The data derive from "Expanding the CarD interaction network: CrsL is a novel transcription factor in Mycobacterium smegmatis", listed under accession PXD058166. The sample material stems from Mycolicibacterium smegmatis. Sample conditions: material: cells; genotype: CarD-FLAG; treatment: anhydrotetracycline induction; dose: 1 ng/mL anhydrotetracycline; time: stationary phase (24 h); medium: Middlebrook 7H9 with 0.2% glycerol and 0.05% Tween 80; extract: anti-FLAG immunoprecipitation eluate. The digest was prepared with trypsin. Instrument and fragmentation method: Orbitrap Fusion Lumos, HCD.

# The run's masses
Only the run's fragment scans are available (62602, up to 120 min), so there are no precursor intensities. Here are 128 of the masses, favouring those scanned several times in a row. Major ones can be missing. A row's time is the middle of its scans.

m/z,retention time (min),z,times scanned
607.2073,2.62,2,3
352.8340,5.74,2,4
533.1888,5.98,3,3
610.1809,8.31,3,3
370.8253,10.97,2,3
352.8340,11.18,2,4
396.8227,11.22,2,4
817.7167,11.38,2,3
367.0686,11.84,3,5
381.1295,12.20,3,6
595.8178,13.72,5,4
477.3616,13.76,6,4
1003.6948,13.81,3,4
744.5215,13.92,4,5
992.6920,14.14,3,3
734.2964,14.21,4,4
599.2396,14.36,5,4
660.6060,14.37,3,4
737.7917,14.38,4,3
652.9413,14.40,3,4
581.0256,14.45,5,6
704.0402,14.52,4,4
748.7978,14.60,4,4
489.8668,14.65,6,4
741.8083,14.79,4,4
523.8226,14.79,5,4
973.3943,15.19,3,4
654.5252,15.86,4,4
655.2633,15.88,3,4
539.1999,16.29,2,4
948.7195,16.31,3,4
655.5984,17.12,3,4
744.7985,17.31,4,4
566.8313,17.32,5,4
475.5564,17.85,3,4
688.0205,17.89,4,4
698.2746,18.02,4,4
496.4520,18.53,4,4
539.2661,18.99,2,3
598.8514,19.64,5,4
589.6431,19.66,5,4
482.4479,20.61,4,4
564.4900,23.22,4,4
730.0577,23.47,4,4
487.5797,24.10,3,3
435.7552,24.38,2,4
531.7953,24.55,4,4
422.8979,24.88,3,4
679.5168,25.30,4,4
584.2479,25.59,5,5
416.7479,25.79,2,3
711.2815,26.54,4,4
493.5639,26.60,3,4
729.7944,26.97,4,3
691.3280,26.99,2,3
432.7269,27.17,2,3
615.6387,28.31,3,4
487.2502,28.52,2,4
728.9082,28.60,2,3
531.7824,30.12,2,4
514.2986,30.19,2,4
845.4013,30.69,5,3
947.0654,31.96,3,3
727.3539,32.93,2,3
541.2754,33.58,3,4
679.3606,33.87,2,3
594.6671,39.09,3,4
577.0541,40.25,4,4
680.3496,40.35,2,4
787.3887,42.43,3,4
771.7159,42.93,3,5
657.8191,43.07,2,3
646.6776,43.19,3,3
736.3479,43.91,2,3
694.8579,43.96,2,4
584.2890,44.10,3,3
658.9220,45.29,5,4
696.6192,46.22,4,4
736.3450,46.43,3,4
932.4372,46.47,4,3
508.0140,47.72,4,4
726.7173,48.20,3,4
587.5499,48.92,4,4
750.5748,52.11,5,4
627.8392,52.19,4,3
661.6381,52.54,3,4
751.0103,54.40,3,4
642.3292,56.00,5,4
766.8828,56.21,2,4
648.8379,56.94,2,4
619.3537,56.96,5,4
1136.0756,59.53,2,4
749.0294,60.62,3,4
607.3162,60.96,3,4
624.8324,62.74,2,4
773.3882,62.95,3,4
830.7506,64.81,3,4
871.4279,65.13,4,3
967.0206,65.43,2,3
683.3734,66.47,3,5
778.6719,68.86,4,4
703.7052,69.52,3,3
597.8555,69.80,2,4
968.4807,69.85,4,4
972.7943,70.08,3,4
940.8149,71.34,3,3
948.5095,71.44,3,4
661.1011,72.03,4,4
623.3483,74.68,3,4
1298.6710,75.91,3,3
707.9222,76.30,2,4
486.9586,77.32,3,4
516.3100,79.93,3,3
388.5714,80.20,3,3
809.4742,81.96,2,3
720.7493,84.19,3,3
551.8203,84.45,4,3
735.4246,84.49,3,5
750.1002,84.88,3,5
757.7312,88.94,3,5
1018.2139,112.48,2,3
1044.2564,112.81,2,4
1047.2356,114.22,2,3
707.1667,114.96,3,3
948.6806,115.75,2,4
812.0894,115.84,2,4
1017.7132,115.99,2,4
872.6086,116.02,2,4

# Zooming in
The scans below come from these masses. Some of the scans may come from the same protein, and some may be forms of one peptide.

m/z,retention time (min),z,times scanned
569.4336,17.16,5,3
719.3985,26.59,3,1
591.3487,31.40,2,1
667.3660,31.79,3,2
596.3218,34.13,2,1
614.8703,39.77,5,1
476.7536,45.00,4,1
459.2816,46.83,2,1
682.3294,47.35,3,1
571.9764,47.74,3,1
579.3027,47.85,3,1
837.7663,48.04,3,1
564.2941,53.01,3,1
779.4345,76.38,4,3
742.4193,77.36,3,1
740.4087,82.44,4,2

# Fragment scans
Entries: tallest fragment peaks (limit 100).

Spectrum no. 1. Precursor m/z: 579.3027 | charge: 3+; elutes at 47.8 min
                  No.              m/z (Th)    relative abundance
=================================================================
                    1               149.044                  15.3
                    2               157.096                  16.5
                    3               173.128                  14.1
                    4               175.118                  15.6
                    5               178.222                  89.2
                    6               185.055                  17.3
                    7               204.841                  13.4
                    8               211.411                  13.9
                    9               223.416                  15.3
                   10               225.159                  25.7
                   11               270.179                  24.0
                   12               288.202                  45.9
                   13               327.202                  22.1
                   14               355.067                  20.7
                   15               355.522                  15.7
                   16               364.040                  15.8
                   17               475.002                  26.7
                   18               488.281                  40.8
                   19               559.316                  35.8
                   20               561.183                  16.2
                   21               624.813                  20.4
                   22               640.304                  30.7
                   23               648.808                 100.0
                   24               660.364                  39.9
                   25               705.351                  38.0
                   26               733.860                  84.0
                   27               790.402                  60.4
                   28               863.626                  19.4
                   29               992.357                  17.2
What each peak is: 648.808 = y13++; 733.860 = y15++; 790.402 = y16++; 288.202 = y2; 488.281 = y4; 660.364 = y6; 705.351 = b8; 559.316 = y5; 270.179 = b3; 327.202 = b4; 157.096 = b2; 175.118 = y1
Best match: GVLGIGADTAQATAAELR + a sodium ion in place of a proton (+21.982 Da) (site open)
Match confidence: 0.90
Close rivals: none
Protein: Cell wall synthesis protein CwsA (cwsA, A0QNF5)

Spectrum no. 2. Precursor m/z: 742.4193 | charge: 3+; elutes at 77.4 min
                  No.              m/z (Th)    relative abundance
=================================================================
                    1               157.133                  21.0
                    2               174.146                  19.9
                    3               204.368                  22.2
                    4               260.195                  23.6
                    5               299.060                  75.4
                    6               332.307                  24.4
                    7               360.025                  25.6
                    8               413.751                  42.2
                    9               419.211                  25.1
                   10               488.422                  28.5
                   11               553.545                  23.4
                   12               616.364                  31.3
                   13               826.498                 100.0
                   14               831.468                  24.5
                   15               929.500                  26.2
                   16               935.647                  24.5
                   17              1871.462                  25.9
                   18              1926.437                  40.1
What each peak is: 826.498 = y8; 413.751 = y8++; 616.364 = y6; 929.500 = b9; 260.195 = y2; 157.133 = a2
Best match: ALVNYPSALLLDEPLGALDLK
Match confidence: 0.60
Close rivals: none
Protein: Spermidine/putrescine import ATP-binding protein PotA (potA, A0QXF4), if the peptide is right

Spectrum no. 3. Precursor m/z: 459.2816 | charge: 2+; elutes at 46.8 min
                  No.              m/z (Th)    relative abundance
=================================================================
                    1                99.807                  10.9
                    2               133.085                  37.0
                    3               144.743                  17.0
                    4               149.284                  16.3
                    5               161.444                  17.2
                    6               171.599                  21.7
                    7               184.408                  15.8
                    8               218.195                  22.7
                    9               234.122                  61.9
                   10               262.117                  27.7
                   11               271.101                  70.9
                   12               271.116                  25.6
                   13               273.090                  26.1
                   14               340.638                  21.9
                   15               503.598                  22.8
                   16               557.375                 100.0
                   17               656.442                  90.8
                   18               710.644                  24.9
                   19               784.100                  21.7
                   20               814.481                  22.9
What each peak is: 557.375 = y5; 656.442 = y6; 234.122 = a2; 262.117 = b2
Best match: NFVGLLVR
Match confidence: 0.50
Close rivals: none
Protein: 4,4'-diaponeurosporenoate glycosyltransferase (MSMEI_5803, I7GF76), if the peptide is right

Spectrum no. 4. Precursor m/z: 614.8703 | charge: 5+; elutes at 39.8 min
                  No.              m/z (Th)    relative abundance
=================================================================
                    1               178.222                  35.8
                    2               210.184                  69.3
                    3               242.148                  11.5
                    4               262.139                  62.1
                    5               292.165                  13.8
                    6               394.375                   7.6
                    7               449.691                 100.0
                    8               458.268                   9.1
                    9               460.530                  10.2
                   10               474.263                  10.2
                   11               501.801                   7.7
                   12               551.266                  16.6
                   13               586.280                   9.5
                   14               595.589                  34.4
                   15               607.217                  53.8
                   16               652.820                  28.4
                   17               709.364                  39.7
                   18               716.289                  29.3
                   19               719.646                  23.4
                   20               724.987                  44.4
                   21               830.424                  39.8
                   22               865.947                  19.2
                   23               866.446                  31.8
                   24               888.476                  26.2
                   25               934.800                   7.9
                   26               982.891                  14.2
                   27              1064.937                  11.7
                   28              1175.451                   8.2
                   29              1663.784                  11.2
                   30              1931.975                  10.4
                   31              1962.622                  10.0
What each peak is: none
Best match: none found

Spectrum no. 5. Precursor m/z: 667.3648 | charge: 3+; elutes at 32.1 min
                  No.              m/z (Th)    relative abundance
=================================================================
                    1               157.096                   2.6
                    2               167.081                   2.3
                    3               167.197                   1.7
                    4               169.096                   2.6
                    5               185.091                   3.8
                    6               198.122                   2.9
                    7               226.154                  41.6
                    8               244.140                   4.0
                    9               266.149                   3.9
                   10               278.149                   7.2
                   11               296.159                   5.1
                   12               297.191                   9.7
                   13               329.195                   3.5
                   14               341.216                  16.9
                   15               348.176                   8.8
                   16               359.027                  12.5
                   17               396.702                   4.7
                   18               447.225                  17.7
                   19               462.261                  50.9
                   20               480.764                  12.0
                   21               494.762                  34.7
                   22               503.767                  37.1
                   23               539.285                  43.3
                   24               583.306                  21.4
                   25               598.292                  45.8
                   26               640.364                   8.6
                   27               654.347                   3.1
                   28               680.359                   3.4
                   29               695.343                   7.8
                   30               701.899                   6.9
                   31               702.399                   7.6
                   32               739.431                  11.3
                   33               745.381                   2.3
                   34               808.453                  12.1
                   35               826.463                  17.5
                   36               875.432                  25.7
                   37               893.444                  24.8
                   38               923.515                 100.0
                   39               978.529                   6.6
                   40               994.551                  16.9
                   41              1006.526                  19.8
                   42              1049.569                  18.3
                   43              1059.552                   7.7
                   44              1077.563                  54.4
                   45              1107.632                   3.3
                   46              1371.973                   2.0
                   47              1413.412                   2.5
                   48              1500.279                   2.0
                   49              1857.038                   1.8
What each peak is: 923.515 = y9; 1077.563 = b10; 462.261 = y9++; 598.292 = b5; 539.285 = b10++; 226.154 = y2-H2O; 503.767 = b9++; 494.762 = b9-H2O++; 875.432 = b8-H2O; 893.444 = b8; 583.306 = internal PSVEVA; 1006.526 = b9; 1049.569 = a10; 447.225 = b8++; 826.463 = y8; 341.216 = y3; 994.551 = y10; 808.453 = y8-H2O; 739.431 = y7; 297.191 = internal APK; 348.176 = b6++; 640.364 = y6; 695.343 = b6; 1059.552 = b10-H2O; 702.399 = y14++ 13C; 278.149 = internal PPT-H2O; 701.899 = y14++; 978.529 = a9; 296.159 = internal PPT; 396.702 = b7++; 244.140 = b2; 185.091 = internal PS; 1107.632 = y11; 157.096 = internal PS-CO; 169.096 = internal AP; 167.081 = internal PS-H2O; 745.381 = b14++
Best match: SRPQEPPTLAPSVEVAPKP
Match confidence: 0.99
Close rivals: none
Protein: Cell wall synthesis protein CwsA (cwsA, A0QNF5)

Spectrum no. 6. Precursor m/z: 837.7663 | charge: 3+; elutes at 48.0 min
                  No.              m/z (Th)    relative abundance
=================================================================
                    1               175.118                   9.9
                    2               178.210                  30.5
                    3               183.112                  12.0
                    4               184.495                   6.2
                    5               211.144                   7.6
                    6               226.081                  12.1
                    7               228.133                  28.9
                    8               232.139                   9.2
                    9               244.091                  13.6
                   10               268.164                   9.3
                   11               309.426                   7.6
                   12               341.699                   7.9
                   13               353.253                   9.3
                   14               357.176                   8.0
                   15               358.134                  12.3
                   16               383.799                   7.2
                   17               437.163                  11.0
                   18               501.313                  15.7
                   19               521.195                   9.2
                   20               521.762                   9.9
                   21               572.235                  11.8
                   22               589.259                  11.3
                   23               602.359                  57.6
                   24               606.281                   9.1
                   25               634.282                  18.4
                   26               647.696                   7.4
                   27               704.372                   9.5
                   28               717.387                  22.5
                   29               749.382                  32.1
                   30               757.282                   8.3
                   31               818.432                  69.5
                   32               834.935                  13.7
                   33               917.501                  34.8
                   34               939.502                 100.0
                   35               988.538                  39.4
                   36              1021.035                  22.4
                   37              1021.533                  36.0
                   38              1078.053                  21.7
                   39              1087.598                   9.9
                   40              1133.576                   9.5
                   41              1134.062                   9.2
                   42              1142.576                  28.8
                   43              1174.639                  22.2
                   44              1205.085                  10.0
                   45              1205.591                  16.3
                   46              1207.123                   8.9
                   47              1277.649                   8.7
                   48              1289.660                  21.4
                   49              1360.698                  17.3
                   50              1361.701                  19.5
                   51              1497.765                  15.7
What each peak is: 939.502 = y19++; 818.432 = y8; 602.359 = y6; 988.538 = y10; 1021.533 = y20++ 13C; 917.501 = y9; 749.382 = y15++; 228.133 = b2; 1142.576 = y22++; 717.387 = y7; 1021.035 = y20++; 1174.639 = y12; 1078.053 = y21++; 1289.660 = y13; 1361.701 = y14 13C; 634.282 = b5; 1360.698 = y14; 1205.591 = b11-NH3; 1497.765 = y15; 501.313 = y5; 244.091 = internal NE; 358.134 = internal NEN; 226.081 = internal NE-H2O; 175.118 = y1; 1087.598 = y11; 1133.576 = b10-H2O; 268.164 = internal PLG; 521.195 = internal NENY; 232.139 = y2; 1134.062 = y22-NH3++; 606.281 = a5; 357.176 = b3; 211.144 = internal PL
Best match: LNENYPLGIHADSVAVTDTGLVGR
Match confidence: 0.99
Close rivals: none
Protein: DUF2993 domain-containing protein (MSMEI_2063, I7G796)

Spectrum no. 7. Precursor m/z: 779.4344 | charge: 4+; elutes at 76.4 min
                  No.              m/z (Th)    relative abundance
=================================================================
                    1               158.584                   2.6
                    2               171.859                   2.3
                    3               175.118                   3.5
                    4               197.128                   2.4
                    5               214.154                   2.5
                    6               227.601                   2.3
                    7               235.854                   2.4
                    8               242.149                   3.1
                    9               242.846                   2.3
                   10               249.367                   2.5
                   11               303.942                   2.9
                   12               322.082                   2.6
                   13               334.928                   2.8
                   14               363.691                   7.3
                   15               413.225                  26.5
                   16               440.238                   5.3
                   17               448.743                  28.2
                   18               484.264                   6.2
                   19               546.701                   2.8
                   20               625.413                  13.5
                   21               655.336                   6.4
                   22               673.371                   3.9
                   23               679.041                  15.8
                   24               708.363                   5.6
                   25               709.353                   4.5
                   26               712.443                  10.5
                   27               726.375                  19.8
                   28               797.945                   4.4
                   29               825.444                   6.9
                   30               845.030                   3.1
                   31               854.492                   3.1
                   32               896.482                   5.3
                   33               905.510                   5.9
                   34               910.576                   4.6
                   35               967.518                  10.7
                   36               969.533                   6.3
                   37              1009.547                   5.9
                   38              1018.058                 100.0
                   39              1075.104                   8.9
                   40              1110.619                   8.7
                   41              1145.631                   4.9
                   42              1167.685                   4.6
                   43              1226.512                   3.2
What each peak is: 1018.058 = y18++; 726.375 = b8; 679.041 = y18+++; 625.413 = y5; 967.518 = b11; 712.443 = y6; 825.444 = b9; 655.336 = b7; 969.533 = y17++; 1009.547 = y18-NH3++; 708.363 = b8-H2O; 896.482 = b10; 1145.631 = y21++; 1167.685 = y10; 910.576 = y8; 709.353 = b8-NH3; 797.945 = y14++; 175.118 = y1; 242.149 = b2; 854.492 = y15++; 214.154 = a2
Best match: QLAAAAEAVAALPETIQEAVQEVVSPPKKR
Match confidence: 0.99
Close rivals: none
Protein: Cell wall synthesis protein CwsA (cwsA, A0QNF5)

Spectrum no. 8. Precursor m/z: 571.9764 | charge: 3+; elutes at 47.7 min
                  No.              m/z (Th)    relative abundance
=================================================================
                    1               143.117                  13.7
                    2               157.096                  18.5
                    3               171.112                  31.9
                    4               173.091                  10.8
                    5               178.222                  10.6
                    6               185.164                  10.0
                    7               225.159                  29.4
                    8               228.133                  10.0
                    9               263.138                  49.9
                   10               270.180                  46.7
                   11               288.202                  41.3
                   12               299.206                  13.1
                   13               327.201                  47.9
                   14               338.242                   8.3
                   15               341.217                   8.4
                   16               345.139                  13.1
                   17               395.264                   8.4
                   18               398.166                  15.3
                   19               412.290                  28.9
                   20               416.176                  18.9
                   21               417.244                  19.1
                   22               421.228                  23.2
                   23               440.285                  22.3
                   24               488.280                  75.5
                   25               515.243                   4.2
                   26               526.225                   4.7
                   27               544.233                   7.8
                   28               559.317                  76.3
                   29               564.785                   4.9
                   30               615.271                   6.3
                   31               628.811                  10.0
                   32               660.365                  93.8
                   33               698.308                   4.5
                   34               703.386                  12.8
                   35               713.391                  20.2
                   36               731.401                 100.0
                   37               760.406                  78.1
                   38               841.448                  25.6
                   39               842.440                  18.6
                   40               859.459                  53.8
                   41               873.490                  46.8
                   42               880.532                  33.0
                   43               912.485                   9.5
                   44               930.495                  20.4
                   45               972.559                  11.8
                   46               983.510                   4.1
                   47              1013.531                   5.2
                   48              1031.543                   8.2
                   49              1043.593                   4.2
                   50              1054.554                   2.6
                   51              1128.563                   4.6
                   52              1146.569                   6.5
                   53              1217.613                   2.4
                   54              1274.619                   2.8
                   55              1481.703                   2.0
Against scan 1, the neutral mass is about 21.98 Da lighter. The peaks in common include that scan's b2, b3, b4, y2, y4, y5 and y6.
What each peak is: 731.401 = y7; 660.365 = y6; 559.317 = y5; 488.280 = y4; 859.459 = y8; 327.201 = b4; 270.180 = b3; 288.202 = y2; 171.112 = internal LG; 412.290 = a5; 841.448 = y8-H2O; 421.228 = y8-H2O++; 440.285 = b5; 930.495 = y9; 713.391 = y7-H2O; 417.244 = y3; 416.176 = internal DTAQ; 842.440 = y8-NH3; 157.096 = b2; 143.117 = internal LG-CO; 345.139 = internal GADT; 299.206 = a4; 173.091 = internal TA; 228.133 = internal GIG; 628.811 = y13-H2O++; 912.485 = y9-H2O; 341.217 = internal LGIG; 1031.543 = y10; 1146.569 = y11; 1013.531 = y10-H2O; 564.785 = y11-H2O++; 1128.563 = y11-H2O; 983.510 = b11; 1274.619 = y13; 1054.554 = b12; 1217.613 = y12
Best match: GVLGIGADTAQATAAELR
Match confidence: 0.99
Close rivals: none
Protein: Cell wall synthesis protein CwsA (cwsA, A0QNF5)

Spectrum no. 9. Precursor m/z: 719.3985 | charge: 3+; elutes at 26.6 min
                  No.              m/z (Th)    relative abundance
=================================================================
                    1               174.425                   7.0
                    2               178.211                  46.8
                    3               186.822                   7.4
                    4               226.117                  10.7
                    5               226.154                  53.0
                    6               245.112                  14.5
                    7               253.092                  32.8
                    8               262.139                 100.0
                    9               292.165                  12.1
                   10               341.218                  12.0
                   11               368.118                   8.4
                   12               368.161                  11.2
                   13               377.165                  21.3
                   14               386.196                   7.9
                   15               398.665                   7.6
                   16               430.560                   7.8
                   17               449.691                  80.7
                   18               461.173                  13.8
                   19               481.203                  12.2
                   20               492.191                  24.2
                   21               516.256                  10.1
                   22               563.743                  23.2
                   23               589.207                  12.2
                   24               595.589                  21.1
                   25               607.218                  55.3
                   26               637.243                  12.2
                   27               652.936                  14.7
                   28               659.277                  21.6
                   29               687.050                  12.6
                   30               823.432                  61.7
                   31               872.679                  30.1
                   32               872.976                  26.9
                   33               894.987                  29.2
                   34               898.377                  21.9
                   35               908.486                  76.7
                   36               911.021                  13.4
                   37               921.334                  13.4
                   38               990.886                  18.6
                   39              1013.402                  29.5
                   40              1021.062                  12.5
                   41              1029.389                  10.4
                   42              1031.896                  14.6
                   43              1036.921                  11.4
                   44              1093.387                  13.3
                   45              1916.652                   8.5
What each peak is: 908.486 = b17++; 823.432 = b15++; 226.154 = y2-H2O; 872.976 = b16++; 1021.062 = b19++; 341.218 = y3
Best match: RSRPQEPPTLAPSVEVAPKP
Match confidence: 0.60
Close rivals: none
Protein: Cell wall synthesis protein CwsA (cwsA, A0QNF5), if the peptide is right

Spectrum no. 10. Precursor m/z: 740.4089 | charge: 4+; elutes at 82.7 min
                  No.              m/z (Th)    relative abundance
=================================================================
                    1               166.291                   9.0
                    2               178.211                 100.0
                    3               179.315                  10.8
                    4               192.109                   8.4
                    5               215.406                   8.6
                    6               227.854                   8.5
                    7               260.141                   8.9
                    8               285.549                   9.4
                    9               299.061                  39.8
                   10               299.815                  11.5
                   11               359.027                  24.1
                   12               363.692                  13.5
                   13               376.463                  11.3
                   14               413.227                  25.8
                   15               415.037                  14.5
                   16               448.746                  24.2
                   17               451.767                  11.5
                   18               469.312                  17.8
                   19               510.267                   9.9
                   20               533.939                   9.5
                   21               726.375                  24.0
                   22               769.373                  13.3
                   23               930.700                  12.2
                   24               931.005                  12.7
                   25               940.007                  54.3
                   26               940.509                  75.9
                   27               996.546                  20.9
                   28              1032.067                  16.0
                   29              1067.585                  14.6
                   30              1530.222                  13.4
Against scan 7, this peptide measures about 156.10 Da lighter. Recurring here: scan 7's b8. Moved by the same mass, divided by the ion's charge: that scan's y5 to 469.312 (y4 here), y18++ to 940.007 (y17++ here), y21++ to 1067.585 (y20++ here).
What each peak is: 940.509 = y17++ 13C; 940.007 = y17++; 726.375 = b8; 996.546 = y18++; 469.312 = y4; 1032.067 = y19++; 1067.585 = y20++; 931.005 = y17-H2O++
Best match: QLAAAAEAVAALPETIQEAVQEVVSPPKK
Match confidence: 0.60
Close rivals: none
Protein: Cell wall synthesis protein CwsA (cwsA, A0QNF5), if the peptide is right

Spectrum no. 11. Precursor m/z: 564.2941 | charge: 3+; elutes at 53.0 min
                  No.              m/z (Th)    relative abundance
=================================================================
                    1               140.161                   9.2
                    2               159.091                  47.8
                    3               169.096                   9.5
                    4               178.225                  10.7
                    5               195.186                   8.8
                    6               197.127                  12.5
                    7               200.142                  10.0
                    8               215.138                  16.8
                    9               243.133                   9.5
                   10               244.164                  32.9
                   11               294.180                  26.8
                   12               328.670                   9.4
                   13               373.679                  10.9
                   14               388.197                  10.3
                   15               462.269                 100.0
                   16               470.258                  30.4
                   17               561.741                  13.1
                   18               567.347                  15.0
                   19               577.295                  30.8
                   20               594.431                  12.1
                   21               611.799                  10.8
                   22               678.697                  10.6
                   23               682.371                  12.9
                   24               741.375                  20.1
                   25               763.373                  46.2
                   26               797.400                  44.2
What each peak is: 462.269 = y4; 159.091 = W immonium; 763.373 = y6; 797.400 = b7-H2O; 577.295 = y5; 294.180 = y2; 215.138 = a2; 567.347 = b5-H2O; 682.371 = b6-H2O; 373.679 = y6-NH3++; 243.133 = b2; 169.096 = internal PA
Best match: EITKIDDLWDPAFK
Match confidence: 0.90
Close rivals: none
Protein: ABC transporter solute-binding protein (MSMEI_3196, I7GAV7)

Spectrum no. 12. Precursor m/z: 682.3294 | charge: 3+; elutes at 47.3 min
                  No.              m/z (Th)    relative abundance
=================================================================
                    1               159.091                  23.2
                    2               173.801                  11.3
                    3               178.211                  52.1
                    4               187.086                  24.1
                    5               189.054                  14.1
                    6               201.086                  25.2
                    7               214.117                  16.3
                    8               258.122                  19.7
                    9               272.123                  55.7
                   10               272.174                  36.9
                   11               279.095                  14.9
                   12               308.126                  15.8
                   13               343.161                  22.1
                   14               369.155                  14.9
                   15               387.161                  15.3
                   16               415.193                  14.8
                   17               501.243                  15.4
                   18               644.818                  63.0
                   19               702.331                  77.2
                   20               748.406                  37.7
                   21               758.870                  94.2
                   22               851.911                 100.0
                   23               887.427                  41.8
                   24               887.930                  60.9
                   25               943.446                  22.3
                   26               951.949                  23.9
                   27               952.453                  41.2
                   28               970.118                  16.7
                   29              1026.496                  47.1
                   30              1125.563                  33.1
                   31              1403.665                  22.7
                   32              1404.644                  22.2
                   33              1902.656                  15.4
What each peak is: 851.911 = y13++; 758.870 = y12++; 702.331 = y11++; 644.818 = y10++; 887.930 = y14++ 13C; 272.123 = b3; 1026.496 = y8; 887.427 = y14++; 952.453 = y15++ 13C; 748.406 = y6; 1125.563 = y9; 201.086 = internal AE; 951.949 = y15++; 159.091 = W immonium; 1403.665 = y11; 943.446 = y15-NH3++; 343.161 = b4; 258.122 = internal AW; 279.095 = internal DY; 415.193 = internal WID
Best match: AAEAWIDYVYDRPNYAK
Match confidence: 0.99
Close rivals: none
Protein: ABC transporter solute-binding protein (MSMEI_3196, I7GAV7)

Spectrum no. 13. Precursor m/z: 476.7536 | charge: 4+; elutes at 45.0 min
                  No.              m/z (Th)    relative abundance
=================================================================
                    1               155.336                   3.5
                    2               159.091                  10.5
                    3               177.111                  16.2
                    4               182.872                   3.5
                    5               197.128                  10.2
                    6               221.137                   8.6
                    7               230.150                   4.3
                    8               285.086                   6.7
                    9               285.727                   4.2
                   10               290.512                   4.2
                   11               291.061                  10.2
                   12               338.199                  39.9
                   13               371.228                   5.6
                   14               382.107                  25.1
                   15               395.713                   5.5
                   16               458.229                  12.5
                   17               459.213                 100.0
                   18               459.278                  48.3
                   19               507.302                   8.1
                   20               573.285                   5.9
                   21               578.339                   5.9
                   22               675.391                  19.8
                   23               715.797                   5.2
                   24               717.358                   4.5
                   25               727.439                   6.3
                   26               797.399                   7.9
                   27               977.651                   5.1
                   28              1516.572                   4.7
What each peak is: 338.199 = y6++; 675.391 = y6; 159.091 = W immonium; 507.302 = y4; 797.399 = b7-H2O; 578.339 = y5; 395.713 = y7++
Best match: EITKIDDLWDPAFKGR
Match confidence: 0.90
Close rivals: none
Protein: ABC transporter solute-binding protein (MSMEI_3196, I7GAV7)

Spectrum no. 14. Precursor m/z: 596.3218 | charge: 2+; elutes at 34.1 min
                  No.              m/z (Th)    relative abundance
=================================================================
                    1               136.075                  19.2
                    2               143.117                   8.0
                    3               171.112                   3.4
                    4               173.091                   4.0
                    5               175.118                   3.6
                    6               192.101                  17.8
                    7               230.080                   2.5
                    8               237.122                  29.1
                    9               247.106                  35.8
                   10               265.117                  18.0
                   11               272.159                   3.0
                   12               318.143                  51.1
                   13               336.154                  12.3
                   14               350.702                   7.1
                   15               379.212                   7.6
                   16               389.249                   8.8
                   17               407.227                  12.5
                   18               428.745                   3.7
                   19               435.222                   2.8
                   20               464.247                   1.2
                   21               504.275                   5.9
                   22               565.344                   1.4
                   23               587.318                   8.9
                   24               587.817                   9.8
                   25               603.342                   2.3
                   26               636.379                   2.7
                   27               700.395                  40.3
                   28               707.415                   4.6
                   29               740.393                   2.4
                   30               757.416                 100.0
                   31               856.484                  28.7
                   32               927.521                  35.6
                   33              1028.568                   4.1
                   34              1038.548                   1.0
What each peak is: 757.416 = y7; 318.143 = b3-H2O; 700.395 = y6; 247.106 = b2-H2O; 927.521 = y9; 237.122 = a2; 856.484 = y8; 136.075 = Y immonium; 265.117 = b2; 407.227 = a4; 336.154 = b3; 587.817 = parent-H2O++ 13C; 587.318 = parent-H2O++; 389.249 = y3; 143.117 = internal AV-CO; 379.212 = y7++; 350.702 = y6++; 504.275 = y4; 1028.568 = y10; 173.091 = internal TA; 428.745 = y8++; 175.118 = y1; 171.112 = internal AV; 272.159 = internal TAV; 435.222 = b4; 740.393 = y7-NH3; 603.342 = y5
Best match: YTAVGPVDITR
Match confidence: 0.99
Close rivals: none
Protein: Cell wall synthesis protein CwsA (cwsA, A0QNF5)

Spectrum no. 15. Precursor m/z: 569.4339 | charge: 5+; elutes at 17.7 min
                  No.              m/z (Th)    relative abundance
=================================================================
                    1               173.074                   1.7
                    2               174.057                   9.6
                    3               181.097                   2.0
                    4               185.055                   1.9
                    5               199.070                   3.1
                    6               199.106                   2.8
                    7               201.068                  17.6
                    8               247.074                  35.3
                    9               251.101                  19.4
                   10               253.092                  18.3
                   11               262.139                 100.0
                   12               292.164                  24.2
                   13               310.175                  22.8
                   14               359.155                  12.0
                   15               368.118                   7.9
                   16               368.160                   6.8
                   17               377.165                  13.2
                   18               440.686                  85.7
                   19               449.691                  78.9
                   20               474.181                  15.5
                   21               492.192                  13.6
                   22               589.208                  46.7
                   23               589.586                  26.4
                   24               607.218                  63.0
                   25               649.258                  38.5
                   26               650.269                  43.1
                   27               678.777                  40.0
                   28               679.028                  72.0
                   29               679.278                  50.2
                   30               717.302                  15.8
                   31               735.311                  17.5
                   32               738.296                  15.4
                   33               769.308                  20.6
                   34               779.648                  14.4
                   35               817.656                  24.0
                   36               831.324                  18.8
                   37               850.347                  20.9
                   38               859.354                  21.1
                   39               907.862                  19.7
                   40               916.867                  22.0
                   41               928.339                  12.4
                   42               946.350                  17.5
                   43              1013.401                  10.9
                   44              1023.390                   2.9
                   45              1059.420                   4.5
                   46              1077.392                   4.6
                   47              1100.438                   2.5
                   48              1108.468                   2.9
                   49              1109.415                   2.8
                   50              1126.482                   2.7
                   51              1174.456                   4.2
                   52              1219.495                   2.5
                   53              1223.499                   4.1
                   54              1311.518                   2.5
What each peak is: none
Best match: unassigned

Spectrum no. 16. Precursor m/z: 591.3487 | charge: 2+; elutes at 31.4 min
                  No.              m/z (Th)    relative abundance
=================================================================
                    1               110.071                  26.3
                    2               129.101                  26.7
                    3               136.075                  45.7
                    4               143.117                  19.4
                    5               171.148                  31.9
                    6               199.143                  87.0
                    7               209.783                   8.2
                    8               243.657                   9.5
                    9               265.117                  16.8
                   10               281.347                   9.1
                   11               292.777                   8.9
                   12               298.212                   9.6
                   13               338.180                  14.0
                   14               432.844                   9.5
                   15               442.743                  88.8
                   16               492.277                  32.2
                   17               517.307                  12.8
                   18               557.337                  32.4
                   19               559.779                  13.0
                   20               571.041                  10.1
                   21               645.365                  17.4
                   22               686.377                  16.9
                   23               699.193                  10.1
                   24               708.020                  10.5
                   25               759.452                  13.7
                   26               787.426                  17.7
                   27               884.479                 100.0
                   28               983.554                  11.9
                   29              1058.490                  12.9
What each peak is: 884.479 = y8; 442.743 = y8++; 199.143 = b2; 557.337 = y5; 492.277 = y9++; 171.148 = a2; 787.426 = y7; 686.377 = y6; 983.554 = y9; 298.212 = b3
Best match: VVVPTEPSVVR
Match confidence: 0.99
Close rivals: none
Protein: 4,4'-diaponeurosporenoate glycosyltransferase (MSMEI_5803, I7GF76)

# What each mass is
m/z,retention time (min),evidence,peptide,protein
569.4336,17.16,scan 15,unlabelled,-
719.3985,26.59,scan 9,RSRPQEPPTLAPSVEVAPKP (uncertain),"cwsA, if the peptide is right"
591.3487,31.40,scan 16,VVVPTEPSVVR,"4,4'-diaponeurosporenoate glycosyltransferase (I7GF76)"
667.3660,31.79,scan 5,SRPQEPPTLAPSVEVAPKP,cwsA
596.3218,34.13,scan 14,YTAVGPVDITR,cwsA
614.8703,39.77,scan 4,unlabelled,-
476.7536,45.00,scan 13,EITKIDDLWDPAFKGR,ABC transporter solute-binding protein (I7GAV7)
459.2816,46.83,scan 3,NFVGLLVR (uncertain),"4,4'-diaponeurosporenoate glycosyltransferase (I7GF76), if the peptide is right"
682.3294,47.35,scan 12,AAEAWIDYVYDRPNYAK,ABC transporter solute-binding protein (I7GAV7)
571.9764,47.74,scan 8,GVLGIGADTAQATAAELR,cwsA
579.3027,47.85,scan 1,GVLGIGADTAQATAAELR with a sodium ion in place of a proton (+21.982 Da) (unlocalised),cwsA
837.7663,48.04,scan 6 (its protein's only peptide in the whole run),LNENYPLGIHADSVAVTDTGLVGR,DUF2993 domain-containing protein (I7G796) (rests on one peptide)
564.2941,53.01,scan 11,EITKIDDLWDPAFK,ABC transporter solute-binding protein (I7GAV7)
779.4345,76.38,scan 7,QLAAAAEAVAALPETIQEAVQEVVSPPKKR,cwsA
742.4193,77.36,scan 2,ALVNYPSALLLDEPLGALDLK (uncertain),"potA, if the peptide is right"
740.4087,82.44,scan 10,QLAAAAEAVAALPETIQEAVQEVVSPPKK (uncertain),"cwsA, if the peptide is right"

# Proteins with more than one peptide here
- Scans 1, 5, 7, 8 and 14: 4 peptides of Cell wall synthesis protein CwsA (cwsA, A0QNF5). These scans cover residues 21-49, 60-89 and 118-136 of its 136 residues. Scans 9 and 10 may belong here too.
- Scans 11, 12 and 13: 3 peptides of ABC transporter solute-binding protein (MSMEI_3196, I7GAV7). These scans cover residues 191-206 and 316-332 of its 397 residues.